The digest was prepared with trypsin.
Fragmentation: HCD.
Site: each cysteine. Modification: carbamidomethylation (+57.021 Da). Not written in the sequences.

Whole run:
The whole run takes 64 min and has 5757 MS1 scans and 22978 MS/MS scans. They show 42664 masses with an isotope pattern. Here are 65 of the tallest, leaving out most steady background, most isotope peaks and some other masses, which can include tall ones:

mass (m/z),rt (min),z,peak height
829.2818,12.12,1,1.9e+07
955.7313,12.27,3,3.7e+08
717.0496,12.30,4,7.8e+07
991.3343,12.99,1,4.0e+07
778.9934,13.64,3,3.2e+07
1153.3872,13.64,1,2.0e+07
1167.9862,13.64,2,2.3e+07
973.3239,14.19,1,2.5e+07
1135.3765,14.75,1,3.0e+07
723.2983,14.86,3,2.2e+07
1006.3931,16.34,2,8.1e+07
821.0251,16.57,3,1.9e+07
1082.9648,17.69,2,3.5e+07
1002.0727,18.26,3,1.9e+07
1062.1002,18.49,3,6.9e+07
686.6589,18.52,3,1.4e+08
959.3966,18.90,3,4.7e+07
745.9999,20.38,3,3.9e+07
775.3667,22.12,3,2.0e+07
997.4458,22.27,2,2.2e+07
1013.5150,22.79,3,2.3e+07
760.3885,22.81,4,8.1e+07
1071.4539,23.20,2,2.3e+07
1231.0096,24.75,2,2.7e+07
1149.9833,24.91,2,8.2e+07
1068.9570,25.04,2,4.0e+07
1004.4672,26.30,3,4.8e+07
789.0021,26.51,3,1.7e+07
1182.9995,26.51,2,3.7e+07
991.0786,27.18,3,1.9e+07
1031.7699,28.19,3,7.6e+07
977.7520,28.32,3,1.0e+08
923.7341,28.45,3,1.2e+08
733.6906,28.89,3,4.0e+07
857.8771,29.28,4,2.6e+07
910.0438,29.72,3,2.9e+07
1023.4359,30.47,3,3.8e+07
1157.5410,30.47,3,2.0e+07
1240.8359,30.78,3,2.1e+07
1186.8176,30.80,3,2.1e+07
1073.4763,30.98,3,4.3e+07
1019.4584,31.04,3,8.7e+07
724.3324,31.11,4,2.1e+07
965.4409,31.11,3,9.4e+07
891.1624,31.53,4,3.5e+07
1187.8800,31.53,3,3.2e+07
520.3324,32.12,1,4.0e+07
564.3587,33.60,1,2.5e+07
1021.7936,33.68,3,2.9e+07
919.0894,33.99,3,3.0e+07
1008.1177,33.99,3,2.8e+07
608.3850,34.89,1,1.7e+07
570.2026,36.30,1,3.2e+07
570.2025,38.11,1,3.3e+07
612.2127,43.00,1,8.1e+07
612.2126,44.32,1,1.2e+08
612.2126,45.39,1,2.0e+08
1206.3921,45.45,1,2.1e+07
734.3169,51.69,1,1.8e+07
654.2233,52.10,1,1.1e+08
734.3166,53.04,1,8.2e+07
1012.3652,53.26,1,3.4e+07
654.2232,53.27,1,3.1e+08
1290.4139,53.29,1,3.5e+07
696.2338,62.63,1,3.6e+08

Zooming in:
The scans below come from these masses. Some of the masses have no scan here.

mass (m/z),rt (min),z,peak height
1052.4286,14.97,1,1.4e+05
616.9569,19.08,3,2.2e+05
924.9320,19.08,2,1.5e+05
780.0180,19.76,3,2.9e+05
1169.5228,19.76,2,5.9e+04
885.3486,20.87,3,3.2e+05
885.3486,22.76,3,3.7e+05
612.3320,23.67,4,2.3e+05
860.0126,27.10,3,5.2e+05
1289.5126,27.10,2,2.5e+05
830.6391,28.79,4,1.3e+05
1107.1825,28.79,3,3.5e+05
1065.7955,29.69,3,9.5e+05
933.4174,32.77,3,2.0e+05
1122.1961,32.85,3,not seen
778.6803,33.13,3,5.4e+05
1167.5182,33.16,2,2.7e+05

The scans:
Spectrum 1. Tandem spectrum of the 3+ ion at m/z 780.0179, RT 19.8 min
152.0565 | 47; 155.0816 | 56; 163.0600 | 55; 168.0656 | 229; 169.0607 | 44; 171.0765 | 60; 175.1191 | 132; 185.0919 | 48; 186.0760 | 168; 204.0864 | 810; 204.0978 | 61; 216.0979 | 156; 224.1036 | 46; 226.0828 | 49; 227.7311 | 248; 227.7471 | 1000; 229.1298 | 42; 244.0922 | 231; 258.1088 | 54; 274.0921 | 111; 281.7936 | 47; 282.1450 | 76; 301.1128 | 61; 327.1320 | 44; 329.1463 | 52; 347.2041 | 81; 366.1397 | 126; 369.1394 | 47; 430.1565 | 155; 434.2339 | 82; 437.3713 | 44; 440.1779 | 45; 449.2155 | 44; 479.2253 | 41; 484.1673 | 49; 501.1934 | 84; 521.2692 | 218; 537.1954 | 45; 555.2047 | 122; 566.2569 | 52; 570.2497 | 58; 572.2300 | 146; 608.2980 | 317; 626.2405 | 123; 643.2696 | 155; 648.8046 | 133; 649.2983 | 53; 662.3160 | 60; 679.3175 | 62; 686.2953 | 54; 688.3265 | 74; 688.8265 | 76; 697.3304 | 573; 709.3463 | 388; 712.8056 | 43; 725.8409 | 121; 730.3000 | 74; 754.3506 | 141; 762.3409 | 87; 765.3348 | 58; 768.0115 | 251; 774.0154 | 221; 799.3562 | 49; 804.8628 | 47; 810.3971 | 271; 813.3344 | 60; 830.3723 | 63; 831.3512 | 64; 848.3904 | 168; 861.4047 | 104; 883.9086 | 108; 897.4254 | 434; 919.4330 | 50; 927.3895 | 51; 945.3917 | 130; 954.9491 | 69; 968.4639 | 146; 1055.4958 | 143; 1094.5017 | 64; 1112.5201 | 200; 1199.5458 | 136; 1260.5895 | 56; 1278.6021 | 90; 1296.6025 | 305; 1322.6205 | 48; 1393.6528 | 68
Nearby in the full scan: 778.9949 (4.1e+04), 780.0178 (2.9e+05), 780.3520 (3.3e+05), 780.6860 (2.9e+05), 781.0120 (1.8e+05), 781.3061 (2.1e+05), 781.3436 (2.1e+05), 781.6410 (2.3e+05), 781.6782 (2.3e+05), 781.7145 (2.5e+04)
Fragment assignments: y1 at 175.12, y3 at 347.20, y4 at 434.23, y5 at 521.27, y6 at 608.30, y7 at 709.35, y8 at 810.40, y9 at 897.43, y9^2 at 449.22, y10 at 968.46, y11 at 1055.50, y12 at 1112.52, y13 at 1199.55, y14 at 1296.60, y14^2 at 648.80, y15 at 1393.65, y15^2 at 697.33, y16^2 at 725.84, y17^2 at 754.35, y19^2 at 848.39, y20^2 at 883.91, y21^2 at 919.43, y22^2 at 954.95, b2 at 244.09, b3 at 301.11, b4 at 430.16, b5 at 501.19, b6 at 572.23, b7 at 643.27, b8 at 730.30, b9 at 831.35, b11 at 945.39, y2-17 at 229.13, y12-18 at 1094.50, y14-18 at 1278.60, y15-18^2 at 688.33, b2-18 at 226.08, b5-17 at 484.17, b6-17 at 555.20, b7-17 at 626.24, b9-18 at 813.33, b11-18 at 927.39, a2 at 216.10, prec-18^3 at 774.02, internal GP at 155.08, internal PS at 185.09, internal GEA at 258.11, internal PPS at 282.15, internal GEAA at 329.15, y15-18^2 M+1 at 688.83
Suggested sequence: NEGEAAASTGGPPSGSASTTSSSTAR
Conf.: 99%
Other candidates: nothing close

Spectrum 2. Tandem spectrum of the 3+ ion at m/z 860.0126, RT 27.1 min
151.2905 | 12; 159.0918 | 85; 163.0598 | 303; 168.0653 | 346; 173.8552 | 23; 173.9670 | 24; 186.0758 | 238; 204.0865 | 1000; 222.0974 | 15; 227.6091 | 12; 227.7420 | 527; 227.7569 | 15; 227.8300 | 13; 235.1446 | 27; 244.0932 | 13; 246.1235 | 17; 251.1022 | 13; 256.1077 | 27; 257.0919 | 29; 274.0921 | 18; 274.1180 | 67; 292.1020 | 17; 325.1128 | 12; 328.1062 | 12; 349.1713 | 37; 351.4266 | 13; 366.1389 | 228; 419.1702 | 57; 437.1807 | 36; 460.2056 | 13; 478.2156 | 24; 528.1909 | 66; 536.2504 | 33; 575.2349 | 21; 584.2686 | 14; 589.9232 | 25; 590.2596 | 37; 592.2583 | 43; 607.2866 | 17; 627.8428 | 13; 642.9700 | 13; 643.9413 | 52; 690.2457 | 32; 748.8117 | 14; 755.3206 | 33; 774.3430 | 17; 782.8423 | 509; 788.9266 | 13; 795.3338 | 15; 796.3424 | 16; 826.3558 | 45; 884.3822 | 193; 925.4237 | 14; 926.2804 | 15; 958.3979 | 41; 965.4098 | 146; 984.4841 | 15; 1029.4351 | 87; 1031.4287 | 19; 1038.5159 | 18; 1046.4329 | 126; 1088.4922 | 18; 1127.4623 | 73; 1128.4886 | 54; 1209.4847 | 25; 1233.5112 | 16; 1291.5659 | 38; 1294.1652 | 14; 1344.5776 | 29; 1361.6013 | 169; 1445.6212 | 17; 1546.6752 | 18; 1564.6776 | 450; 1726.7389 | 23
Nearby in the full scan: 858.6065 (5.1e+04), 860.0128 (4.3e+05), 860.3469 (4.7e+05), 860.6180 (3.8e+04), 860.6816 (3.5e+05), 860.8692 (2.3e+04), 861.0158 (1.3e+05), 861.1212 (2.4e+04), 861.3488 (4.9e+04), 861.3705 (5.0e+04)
Fragment assignments: y3 at 349.17, y4 at 478.22, y5 at 592.26, y6 at 755.32, y7 at 826.36, y8 at 925.42, y9 at 1088.49, b2 at 274.12, b3 at 437.18, b4 at 536.25, b5 at 607.29, y4-18 at 460.21, y5-17 at 575.23, b2-18 at 256.11, b3-18 at 419.17, a2 at 246.12, oxonium HexNAc-2H2O at 168.07, oxonium HexNAc-H2O at 186.08, oxonium HexNAc at 204.09, oxonium HexHexNAc at 366.14, oxonium Hex2HexNAc at 528.19, Y2^3 at 589.92, Y3^3 at 643.94, Y1^2 at 782.84, Y3^2 at 965.41, Y4^2 at 1046.43, Y5^2 at 1127.46, Y0 at 1361.60, Y1 at 1564.68, internal NE at 244.09, internal SY at 251.10, immonium W at 159.09, Y2^3 M+1 at 590.26
Suggested sequence: WSYVAYNESDK carrying about 1216 Da of N-glycan of unsettled composition
Conf.: 90%
Other candidates: nothing close

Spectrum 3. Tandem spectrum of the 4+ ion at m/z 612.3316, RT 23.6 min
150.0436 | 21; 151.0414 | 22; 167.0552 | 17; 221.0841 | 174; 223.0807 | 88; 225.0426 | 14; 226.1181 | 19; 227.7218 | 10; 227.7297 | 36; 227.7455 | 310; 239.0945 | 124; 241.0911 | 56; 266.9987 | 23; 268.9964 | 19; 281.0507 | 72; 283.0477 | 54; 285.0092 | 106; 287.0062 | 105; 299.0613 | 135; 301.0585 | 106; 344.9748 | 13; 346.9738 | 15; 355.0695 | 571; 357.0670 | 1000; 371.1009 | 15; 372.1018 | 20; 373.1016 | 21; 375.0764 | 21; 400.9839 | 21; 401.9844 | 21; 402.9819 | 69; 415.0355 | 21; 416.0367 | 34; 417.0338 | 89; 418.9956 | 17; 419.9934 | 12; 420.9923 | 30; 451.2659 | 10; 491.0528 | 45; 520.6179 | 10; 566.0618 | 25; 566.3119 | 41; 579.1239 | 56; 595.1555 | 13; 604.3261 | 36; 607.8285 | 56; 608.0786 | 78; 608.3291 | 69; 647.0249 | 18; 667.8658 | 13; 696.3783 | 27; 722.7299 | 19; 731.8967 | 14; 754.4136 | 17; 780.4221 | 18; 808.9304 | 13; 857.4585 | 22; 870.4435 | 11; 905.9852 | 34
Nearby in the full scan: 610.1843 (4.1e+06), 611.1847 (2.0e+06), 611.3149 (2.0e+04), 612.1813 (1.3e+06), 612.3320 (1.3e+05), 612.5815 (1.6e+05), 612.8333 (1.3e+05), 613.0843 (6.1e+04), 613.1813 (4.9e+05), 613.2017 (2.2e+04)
Fragment assignments: y13^2 at 667.87, y14^2 at 696.38, y15^2 at 731.90, y16^2 at 780.42, y16^3 at 520.62, y17^2 at 808.93, y18^2 at 857.46, y19^2 at 905.99, y19^3 at 604.33, y20^3 at 647.02, y23^3 at 754.41, y23^4 at 566.06, b9-17 at 870.44, prec-18^4 at 607.83, prec-17^4 at 608.08, y23^4 M+1 at 566.31, prec-17^4 M+1 at 608.33
Suggested sequence: QGPPQKPPGPAGPIRQASQAGPGPR
Conf.: 90%
Other candidates: nothing close

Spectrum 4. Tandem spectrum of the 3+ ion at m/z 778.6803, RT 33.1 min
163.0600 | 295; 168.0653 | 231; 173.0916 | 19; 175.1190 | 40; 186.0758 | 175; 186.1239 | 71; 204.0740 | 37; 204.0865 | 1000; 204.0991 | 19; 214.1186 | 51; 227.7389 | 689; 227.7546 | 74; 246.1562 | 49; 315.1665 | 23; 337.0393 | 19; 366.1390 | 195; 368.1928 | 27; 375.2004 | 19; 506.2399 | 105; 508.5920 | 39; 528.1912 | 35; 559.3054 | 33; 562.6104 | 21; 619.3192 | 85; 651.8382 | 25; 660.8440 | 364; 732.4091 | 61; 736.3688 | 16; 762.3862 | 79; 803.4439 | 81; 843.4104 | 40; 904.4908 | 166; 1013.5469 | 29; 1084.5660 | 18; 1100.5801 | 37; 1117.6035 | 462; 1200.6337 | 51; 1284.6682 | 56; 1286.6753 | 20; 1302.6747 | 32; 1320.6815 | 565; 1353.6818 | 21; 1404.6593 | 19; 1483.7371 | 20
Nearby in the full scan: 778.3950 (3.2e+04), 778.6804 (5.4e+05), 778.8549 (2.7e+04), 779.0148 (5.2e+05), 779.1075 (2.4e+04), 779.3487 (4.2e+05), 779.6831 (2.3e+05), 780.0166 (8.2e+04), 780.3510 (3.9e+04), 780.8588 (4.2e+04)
Fragment assignments: y1 at 175.12, y2 at 246.16, y3 at 375.20, y4 at 506.24, y5 at 619.32, y6 at 732.41, y7 at 803.44, y8 at 904.49, b2 at 214.12, b3 at 315.17, b4-18 at 368.19, a2 at 186.12, oxonium HexNAc-2H2O at 168.07, oxonium HexNAc-H2O at 186.08, oxonium HexNAc at 204.09, oxonium HexHexNAc at 366.14, Y2^3 at 508.59, oxonium Hex2HexNAc at 528.19, Y0^2 at 559.31, Y3^3 at 562.61, Y1^2 at 660.84, Y2^2 at 762.39, Y3^2 at 843.41, Y0 at 1117.60, Y1 at 1320.68, internal TA at 173.09
Suggested sequence: N(HexNAc2Hex5)VTALLMEAR
Conf.: 90%
Other candidates: nothing close

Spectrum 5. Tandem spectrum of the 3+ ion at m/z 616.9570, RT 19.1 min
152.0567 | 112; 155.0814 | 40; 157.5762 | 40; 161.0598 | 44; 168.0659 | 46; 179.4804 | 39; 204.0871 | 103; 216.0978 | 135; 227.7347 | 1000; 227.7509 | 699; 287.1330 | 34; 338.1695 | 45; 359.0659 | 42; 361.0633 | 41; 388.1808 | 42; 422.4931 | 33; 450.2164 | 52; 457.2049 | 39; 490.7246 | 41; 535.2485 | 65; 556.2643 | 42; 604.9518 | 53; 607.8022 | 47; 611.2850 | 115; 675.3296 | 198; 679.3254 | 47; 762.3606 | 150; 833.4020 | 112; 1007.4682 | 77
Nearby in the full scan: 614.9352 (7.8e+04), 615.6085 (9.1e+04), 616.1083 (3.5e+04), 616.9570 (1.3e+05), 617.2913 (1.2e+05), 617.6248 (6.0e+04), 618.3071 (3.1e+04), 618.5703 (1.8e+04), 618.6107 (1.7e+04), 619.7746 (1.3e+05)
Fragment assignments: y4 at 450.22, y6 at 675.33, y6^2 at 338.17, y7 at 762.36, y8 at 833.40, y10 at 1007.47, b2 at 216.10, b3 at 287.13, b4 at 388.18, y14-17^2 at 679.33, b5-18 at 457.20, prec-17^3 at 611.29
Suggested sequence: TNATSPGVNSSASPQSTDK
Conf.: 90%
Other candidates: nothing close

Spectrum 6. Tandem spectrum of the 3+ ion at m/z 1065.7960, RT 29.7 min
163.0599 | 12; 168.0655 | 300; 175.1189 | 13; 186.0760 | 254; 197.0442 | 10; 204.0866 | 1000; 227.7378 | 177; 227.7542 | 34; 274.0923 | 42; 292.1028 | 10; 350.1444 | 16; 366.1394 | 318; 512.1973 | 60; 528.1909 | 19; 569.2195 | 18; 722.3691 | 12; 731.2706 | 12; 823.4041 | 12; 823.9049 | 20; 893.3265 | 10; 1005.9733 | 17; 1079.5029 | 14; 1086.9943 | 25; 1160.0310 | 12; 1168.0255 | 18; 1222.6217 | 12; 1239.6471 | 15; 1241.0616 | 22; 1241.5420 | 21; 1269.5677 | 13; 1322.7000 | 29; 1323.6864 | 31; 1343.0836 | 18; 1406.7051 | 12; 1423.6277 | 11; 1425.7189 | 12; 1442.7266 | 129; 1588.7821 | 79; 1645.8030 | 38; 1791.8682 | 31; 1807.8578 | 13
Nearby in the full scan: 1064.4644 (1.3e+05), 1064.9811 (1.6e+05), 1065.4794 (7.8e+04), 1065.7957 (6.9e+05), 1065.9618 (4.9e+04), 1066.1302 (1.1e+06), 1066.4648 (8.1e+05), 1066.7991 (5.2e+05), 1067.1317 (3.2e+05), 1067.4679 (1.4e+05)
Fragment assignments: none made
Suggested sequence: unassigned

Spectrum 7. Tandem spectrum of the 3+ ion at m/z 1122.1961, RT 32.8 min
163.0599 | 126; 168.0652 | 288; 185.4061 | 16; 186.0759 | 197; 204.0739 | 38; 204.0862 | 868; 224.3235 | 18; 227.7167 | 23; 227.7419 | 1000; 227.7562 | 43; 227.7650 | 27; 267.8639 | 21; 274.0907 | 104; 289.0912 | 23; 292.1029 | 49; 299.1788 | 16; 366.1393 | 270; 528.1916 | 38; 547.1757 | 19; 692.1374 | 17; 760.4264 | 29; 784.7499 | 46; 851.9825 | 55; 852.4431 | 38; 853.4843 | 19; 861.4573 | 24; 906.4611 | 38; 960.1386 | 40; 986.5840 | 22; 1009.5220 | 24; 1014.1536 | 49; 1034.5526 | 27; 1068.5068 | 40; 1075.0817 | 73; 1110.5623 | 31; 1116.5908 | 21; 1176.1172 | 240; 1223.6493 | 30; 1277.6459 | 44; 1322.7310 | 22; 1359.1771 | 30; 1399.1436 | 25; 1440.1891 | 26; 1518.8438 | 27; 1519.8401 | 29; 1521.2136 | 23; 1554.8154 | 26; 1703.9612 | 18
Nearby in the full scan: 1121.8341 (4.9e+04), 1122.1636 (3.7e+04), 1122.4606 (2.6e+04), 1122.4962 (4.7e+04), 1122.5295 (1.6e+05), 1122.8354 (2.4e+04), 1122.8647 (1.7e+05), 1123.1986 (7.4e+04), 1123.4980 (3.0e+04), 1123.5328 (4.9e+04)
Fragment assignments: y8 at 1009.52, y9 at 1110.56, y10 at 1223.65, y11 at 1322.73, y13 at 1518.84, y15-17^2 at 852.44, oxonium HexNAc-2H2O at 168.07, oxonium HexNAc-H2O at 186.08, oxonium HexNAc at 204.09, oxonium HexHexNAc at 366.14, oxonium Hex2HexNAc at 528.19, Y4^3 at 960.14, Y5^3 at 1014.15, Y1^2 at 1176.12, Y2^2 at 1277.65, y13 M+1 at 1519.84
Suggested sequence: VTNLSDPVVLTFQHQPQPK plus an N-glycan near 1216 Da; its composition is open
Conf.: 90%
Other candidates: nothing close

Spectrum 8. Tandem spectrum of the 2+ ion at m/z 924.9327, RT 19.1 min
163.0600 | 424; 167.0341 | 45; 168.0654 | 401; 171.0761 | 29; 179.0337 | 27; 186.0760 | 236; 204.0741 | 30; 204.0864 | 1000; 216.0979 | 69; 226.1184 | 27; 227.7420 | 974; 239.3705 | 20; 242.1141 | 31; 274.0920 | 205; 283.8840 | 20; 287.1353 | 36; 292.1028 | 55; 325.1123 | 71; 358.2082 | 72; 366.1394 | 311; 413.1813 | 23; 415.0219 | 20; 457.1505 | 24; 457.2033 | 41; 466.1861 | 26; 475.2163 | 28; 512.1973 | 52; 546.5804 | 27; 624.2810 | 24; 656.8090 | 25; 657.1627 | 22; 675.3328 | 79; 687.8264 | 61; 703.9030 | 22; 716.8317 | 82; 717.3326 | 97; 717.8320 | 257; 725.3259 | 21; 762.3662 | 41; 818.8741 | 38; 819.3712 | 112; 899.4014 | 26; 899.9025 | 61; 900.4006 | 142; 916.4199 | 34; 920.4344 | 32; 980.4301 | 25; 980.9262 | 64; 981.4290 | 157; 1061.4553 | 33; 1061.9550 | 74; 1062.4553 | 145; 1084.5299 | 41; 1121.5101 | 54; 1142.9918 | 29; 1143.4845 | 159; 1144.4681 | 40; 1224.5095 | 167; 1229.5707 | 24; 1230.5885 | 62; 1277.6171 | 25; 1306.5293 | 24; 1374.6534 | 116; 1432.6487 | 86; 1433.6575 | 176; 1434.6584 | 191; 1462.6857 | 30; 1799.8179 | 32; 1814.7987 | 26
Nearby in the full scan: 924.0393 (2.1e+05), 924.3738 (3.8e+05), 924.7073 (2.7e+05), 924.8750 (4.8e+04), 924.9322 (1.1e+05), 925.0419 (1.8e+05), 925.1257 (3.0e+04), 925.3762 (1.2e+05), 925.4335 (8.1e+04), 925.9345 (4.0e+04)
Same neutral mass as scan 5, at another charge and at about the same time. Recurring here: that scan's b2, b3, y6 and y7.
Fragment assignments: y6 at 675.33, y7 at 762.37, y9 at 920.43, y11 at 1121.51, y14 at 1374.65, y14^2 at 687.83, b2 at 216.10, b3 at 287.14, b5 at 475.22, b5-18 at 457.20, prec-17^2 at 916.42
Suggested sequence: TNATSPGVNSSASPQSTDK
Conf.: 90%
Other candidates: nothing close

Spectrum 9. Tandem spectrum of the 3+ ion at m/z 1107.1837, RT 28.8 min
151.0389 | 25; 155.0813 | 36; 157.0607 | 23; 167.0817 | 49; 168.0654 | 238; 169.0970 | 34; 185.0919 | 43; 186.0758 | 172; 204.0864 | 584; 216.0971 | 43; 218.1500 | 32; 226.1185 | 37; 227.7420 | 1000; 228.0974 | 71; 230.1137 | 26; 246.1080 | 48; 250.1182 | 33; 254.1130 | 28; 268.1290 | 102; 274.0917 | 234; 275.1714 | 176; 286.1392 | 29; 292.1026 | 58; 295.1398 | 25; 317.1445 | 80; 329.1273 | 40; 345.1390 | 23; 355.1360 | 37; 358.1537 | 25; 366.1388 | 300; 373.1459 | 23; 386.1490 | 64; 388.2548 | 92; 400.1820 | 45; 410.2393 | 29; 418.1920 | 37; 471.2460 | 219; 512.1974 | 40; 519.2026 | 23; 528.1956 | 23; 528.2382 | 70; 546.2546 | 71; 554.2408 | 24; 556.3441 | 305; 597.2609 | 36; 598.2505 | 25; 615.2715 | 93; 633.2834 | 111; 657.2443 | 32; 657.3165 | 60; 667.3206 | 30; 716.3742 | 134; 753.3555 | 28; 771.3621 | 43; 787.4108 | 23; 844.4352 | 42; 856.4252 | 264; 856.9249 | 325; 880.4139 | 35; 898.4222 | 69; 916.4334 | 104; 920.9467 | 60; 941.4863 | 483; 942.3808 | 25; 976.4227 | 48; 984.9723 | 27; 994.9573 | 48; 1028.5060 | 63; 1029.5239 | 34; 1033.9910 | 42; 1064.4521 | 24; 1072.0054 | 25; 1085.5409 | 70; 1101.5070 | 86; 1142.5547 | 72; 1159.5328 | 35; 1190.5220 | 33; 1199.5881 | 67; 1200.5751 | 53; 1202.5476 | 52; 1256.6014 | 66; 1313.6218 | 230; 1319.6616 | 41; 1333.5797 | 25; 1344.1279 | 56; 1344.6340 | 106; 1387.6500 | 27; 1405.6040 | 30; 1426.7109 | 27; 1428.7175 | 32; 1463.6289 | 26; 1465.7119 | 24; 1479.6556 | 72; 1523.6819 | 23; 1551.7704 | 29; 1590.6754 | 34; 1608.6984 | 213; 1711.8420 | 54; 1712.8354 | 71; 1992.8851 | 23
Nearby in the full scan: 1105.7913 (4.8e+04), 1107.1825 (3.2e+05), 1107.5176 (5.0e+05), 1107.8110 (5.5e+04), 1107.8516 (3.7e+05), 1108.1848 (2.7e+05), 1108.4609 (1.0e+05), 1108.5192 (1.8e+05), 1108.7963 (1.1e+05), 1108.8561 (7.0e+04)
Fragment assignments: y2 at 218.15, y3 at 275.17, y4 at 388.25, y6 at 556.34, y7 at 716.37, y8 at 787.41, y9 at 844.44, y10 at 941.49, y10^2 at 471.25, y12 at 1085.54, y13 at 1142.55, y14 at 1199.59, y15 at 1256.60, y16 at 1313.62, y16^2 at 657.32, y17 at 1426.71, y20 at 1711.84, y20^2 at 856.43, y21^2 at 920.95, y23^2 at 984.97, y25^2 at 1072.01, y28^2 at 1202.55, y31^2 at 1344.13, y32^2 at 1387.65, b3 at 246.11, b4 at 317.14, b5 at 418.19, b6 at 546.25, b7 at 633.28, b10 at 916.43, b17 at 1479.66, b18 at 1608.70, b2-18 at 157.06, b3-18 at 228.10, b5-18 at 400.18, b6-18 at 528.24, b7-18 at 615.27, b10-18 at 898.42, b13-18 at 1159.53, b15-18 at 1333.58, b18-18 at 1590.68, prec-17^3 at 1101.51, internal PG at 155.08, internal SP-18 at 167.08, internal PA at 169.10, internal SP at 185.09, internal QS at 216.10, internal PGA at 226.12, internal TQ at 230.11, internal PST-18 at 268.13, internal PST at 286.14, internal ACP at 329.13, internal SGAE at 345.14, internal PGAC at 386.15, internal PALGA at 410.24, internal PGACPA at 554.24, y20^2 M+1 at 856.92, y31^2 M+1 at 1344.63, y20 M+1 at 1712.84
Suggested sequence: SSAATQSPSVSSSSSGAEPSTLGGGGGSPGACPALGAK
Conf.: 99%
Other candidates: nothing close

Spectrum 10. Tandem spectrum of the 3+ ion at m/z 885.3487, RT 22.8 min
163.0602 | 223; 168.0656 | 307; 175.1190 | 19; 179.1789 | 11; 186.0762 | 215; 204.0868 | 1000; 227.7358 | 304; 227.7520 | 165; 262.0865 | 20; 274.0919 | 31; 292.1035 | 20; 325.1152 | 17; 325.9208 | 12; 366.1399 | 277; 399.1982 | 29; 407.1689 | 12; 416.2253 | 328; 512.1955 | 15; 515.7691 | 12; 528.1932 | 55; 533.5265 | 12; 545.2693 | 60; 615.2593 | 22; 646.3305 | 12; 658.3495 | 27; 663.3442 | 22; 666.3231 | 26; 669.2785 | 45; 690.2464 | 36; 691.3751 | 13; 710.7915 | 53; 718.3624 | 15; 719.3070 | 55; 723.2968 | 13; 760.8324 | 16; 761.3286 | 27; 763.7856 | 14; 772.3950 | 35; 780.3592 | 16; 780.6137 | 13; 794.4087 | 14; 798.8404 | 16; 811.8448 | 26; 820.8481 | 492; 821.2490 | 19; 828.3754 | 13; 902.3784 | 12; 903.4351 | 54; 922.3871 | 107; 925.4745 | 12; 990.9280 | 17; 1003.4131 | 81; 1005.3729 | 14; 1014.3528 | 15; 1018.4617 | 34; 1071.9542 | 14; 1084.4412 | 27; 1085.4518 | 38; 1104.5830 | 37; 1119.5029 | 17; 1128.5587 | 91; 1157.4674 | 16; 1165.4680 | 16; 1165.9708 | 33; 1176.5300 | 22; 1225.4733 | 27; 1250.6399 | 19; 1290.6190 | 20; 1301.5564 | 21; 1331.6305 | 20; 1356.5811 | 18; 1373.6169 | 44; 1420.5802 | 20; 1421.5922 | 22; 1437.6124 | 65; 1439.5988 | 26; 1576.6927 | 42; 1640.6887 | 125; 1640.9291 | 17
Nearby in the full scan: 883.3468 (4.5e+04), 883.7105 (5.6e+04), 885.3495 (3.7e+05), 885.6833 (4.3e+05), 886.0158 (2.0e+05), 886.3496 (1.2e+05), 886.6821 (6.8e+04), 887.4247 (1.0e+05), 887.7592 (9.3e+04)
Fragment assignments: y1 at 175.12, y4 at 416.23, y5 at 545.27, y6 at 658.35, y7 at 772.40, y8 at 903.44, y9 at 1018.46, y10 at 1119.50, y11 at 1176.53, b2 at 262.09, y4-17 at 399.20, b9-17 at 1005.37, oxonium HexNAc-2H2O at 168.07, oxonium HexNAc-H2O at 186.08, oxonium HexNAc at 204.09, oxonium HexHexNAc at 366.14, oxonium Hex2HexNAc at 528.19, Y2^3 at 615.26, Y3^3 at 669.28, Y0^2 at 719.31, Y4^3 at 723.30, Y1^2 at 820.85, Y2^2 at 922.39, Y3^2 at 1003.41, Y4^2 at 1084.44, Y5^2 at 1165.47, Y0 at 1437.61, Y1 at 1640.69, Y5^2 M+1 at 1165.97
Suggested sequence: M(ox)NGTDMNLEPGSR carrying about 1216 Da of N-glycan of unsettled composition
Conf.: 90%
Other candidates: nothing close

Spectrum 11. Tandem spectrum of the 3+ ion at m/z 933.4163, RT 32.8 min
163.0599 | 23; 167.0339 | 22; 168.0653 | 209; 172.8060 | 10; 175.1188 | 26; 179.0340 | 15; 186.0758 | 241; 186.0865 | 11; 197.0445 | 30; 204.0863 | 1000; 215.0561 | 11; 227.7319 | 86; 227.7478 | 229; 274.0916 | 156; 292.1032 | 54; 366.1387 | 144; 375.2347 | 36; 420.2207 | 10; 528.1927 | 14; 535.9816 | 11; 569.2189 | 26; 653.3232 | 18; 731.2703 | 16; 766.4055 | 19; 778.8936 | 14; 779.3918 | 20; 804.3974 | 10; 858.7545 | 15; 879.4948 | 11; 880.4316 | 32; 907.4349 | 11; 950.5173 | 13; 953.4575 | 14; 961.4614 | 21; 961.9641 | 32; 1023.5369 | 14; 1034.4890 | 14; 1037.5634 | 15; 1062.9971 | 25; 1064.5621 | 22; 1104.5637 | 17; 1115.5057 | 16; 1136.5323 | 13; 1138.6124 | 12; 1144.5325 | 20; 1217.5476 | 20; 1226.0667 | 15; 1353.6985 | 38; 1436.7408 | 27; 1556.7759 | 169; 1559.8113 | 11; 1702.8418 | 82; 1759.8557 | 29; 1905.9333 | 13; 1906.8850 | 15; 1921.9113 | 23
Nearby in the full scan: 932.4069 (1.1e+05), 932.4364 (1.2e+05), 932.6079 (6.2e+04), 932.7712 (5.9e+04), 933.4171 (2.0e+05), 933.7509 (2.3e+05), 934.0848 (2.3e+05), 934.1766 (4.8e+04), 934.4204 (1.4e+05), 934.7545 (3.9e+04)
Fragment assignments: y1 at 175.12, y3 at 375.23, y5 at 653.32, y6 at 766.41, y7 at 879.49, y8 at 950.52, y9 at 1037.56, y10 at 1138.61, b9-18 at 961.46, oxonium HexNAc-2H2O at 168.07, oxonium HexNAc-H2O at 186.08, oxonium HexNAc at 204.09, oxonium HexHexNAc at 366.14, oxonium Hex2HexNAc at 528.19, Y1^2 at 778.89, Y2^2 at 880.43, Y2+Fuc^2 at 953.46, Y0 at 1353.70, Y1 at 1556.78, Y1+Fuc at 1702.84, Y2 at 1759.86, Y2+Fuc at 1905.93, Y3 at 1921.91, Y1^2 M+1 at 779.39
Suggested sequence: TNTSALLYDSLR carrying about 1445 Da of N-glycan of unsettled composition
Conf.: 90%
Other candidates: nothing close

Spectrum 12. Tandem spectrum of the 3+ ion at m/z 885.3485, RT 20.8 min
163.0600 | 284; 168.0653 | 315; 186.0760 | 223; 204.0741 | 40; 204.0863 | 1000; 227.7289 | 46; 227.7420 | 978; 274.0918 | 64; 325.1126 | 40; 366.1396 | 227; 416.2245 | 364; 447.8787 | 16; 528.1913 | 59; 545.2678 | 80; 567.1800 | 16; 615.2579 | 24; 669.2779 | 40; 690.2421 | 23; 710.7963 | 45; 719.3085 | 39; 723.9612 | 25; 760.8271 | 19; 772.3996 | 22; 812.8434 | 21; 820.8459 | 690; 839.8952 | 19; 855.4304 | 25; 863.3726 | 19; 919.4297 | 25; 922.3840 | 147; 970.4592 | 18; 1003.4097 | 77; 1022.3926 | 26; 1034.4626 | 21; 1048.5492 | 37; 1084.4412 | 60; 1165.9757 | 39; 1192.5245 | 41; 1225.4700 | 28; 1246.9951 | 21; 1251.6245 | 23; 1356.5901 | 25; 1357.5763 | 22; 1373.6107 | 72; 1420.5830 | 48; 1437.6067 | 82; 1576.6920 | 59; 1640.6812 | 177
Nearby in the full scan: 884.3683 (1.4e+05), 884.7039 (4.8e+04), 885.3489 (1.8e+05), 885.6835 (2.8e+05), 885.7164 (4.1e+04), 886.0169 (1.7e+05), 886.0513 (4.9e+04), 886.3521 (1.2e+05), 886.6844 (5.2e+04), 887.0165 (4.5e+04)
Fragment assignments: y4 at 416.22, y5 at 545.27, y7 at 772.40, y8 at 919.43, y9 at 1034.46, y11 at 1192.52, b9 at 1022.39, y8-64 at 855.43, y9-64 at 970.46, oxonium HexNAc-2H2O at 168.07, oxonium HexNAc-H2O at 186.08, oxonium HexNAc at 204.09, oxonium HexHexNAc at 366.14, oxonium Hex2HexNAc at 528.19, Y2^3 at 615.26, Y3^3 at 669.28, Y0^2 at 719.31, Y1^2 at 820.85, Y2^2 at 922.38, Y3^2 at 1003.41, Y4^2 at 1084.44, Y0 at 1437.61, Y1 at 1640.68
Suggested sequence: MN(HexNAc2Hex5)GTDM(ox)NLEPGSR
Conf.: 90%
Other candidates: nothing close

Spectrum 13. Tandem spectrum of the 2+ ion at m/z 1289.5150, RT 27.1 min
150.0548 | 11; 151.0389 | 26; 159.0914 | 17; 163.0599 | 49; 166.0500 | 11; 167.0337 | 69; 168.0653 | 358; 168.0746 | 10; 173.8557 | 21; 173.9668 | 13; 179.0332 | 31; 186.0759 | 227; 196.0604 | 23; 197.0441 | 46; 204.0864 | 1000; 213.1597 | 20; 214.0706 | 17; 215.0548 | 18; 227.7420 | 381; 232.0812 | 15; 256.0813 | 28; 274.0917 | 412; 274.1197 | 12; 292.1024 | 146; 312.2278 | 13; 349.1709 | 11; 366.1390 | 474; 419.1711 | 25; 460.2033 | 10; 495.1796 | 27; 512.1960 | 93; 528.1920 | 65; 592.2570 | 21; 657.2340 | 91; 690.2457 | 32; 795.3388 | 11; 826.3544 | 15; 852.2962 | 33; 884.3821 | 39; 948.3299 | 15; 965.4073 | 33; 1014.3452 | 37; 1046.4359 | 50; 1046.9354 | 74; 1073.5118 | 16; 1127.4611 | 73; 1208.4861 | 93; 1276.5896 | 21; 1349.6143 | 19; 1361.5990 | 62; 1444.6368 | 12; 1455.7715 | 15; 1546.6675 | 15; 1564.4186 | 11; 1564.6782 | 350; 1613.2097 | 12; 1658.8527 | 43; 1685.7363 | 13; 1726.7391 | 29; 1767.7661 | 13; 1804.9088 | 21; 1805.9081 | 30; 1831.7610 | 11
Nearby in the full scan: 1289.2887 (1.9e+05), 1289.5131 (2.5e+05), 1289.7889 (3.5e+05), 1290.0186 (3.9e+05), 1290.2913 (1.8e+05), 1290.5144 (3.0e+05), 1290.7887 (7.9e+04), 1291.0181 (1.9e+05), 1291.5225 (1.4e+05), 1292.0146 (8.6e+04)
Fragment assignments: y3 at 349.17, y5 at 592.26, y7 at 826.35, b2 at 274.12, b7 at 884.38, y4-18 at 460.20, b3-18 at 419.17, oxonium HexNAc-2H2O at 168.07, oxonium HexNAc-H2O at 186.08, oxonium HexNAc at 204.09, oxonium HexHexNAc at 366.14, oxonium Hex2HexNAc at 528.19, Y3^2 at 965.41, Y4^2 at 1046.44, Y5^2 at 1127.46, Y0 at 1361.60, Y1 at 1564.68, Y2 at 1767.77, immonium W at 159.09, Y4^2 M+1 at 1046.94
Suggested sequence: WSYVAYNESDK, glycosylated (about 1216 Da of glycan, composition uncertain)
Conf.: 90%
Other candidates: nothing close

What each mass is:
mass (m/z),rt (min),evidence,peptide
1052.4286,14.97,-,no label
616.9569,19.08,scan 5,TNATSPGVNSSASPQSTDK
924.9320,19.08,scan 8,TNATSPGVNSSASPQSTDK
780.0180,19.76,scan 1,NEGEAAASTGGPPSGSASTTSSSTAR
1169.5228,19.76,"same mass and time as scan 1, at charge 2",NEGEAAASTGGPPSGSASTTSSSTAR
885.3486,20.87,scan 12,MN(HexNAc2Hex5)GTDM(ox)NLEPGSR
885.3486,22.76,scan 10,M(ox)NGTDMNLEPGSR carrying about 1216 Da of N-glycan of unsettled composition
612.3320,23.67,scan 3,QGPPQKPPGPAGPIRQASQAGPGPR
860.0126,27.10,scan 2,WSYVAYNESDK plus an N-glycan near 1216 Da; its composition is open
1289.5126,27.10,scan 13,"WSYVAYNESDK with an N-glycan of about 1216 Da, composition not settled"
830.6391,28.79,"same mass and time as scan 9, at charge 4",SSAATQSPSVSSSSSGAEPSTLGGGGGSPGACPALGAK
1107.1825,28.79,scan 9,SSAATQSPSVSSSSSGAEPSTLGGGGGSPGACPALGAK
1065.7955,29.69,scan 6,no label
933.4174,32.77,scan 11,"TNTSALLYDSLR, glycosylated (about 1445 Da of glycan, composition uncertain)"
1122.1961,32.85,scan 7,"VTNLSDPVVLTFQHQPQPK, glycosylated (about 1216 Da of glycan, composition uncertain)"
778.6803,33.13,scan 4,N(HexNAc2Hex5)VTALLMEAR
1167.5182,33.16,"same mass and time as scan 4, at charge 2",N(HexNAc2Hex5)VTALLMEAR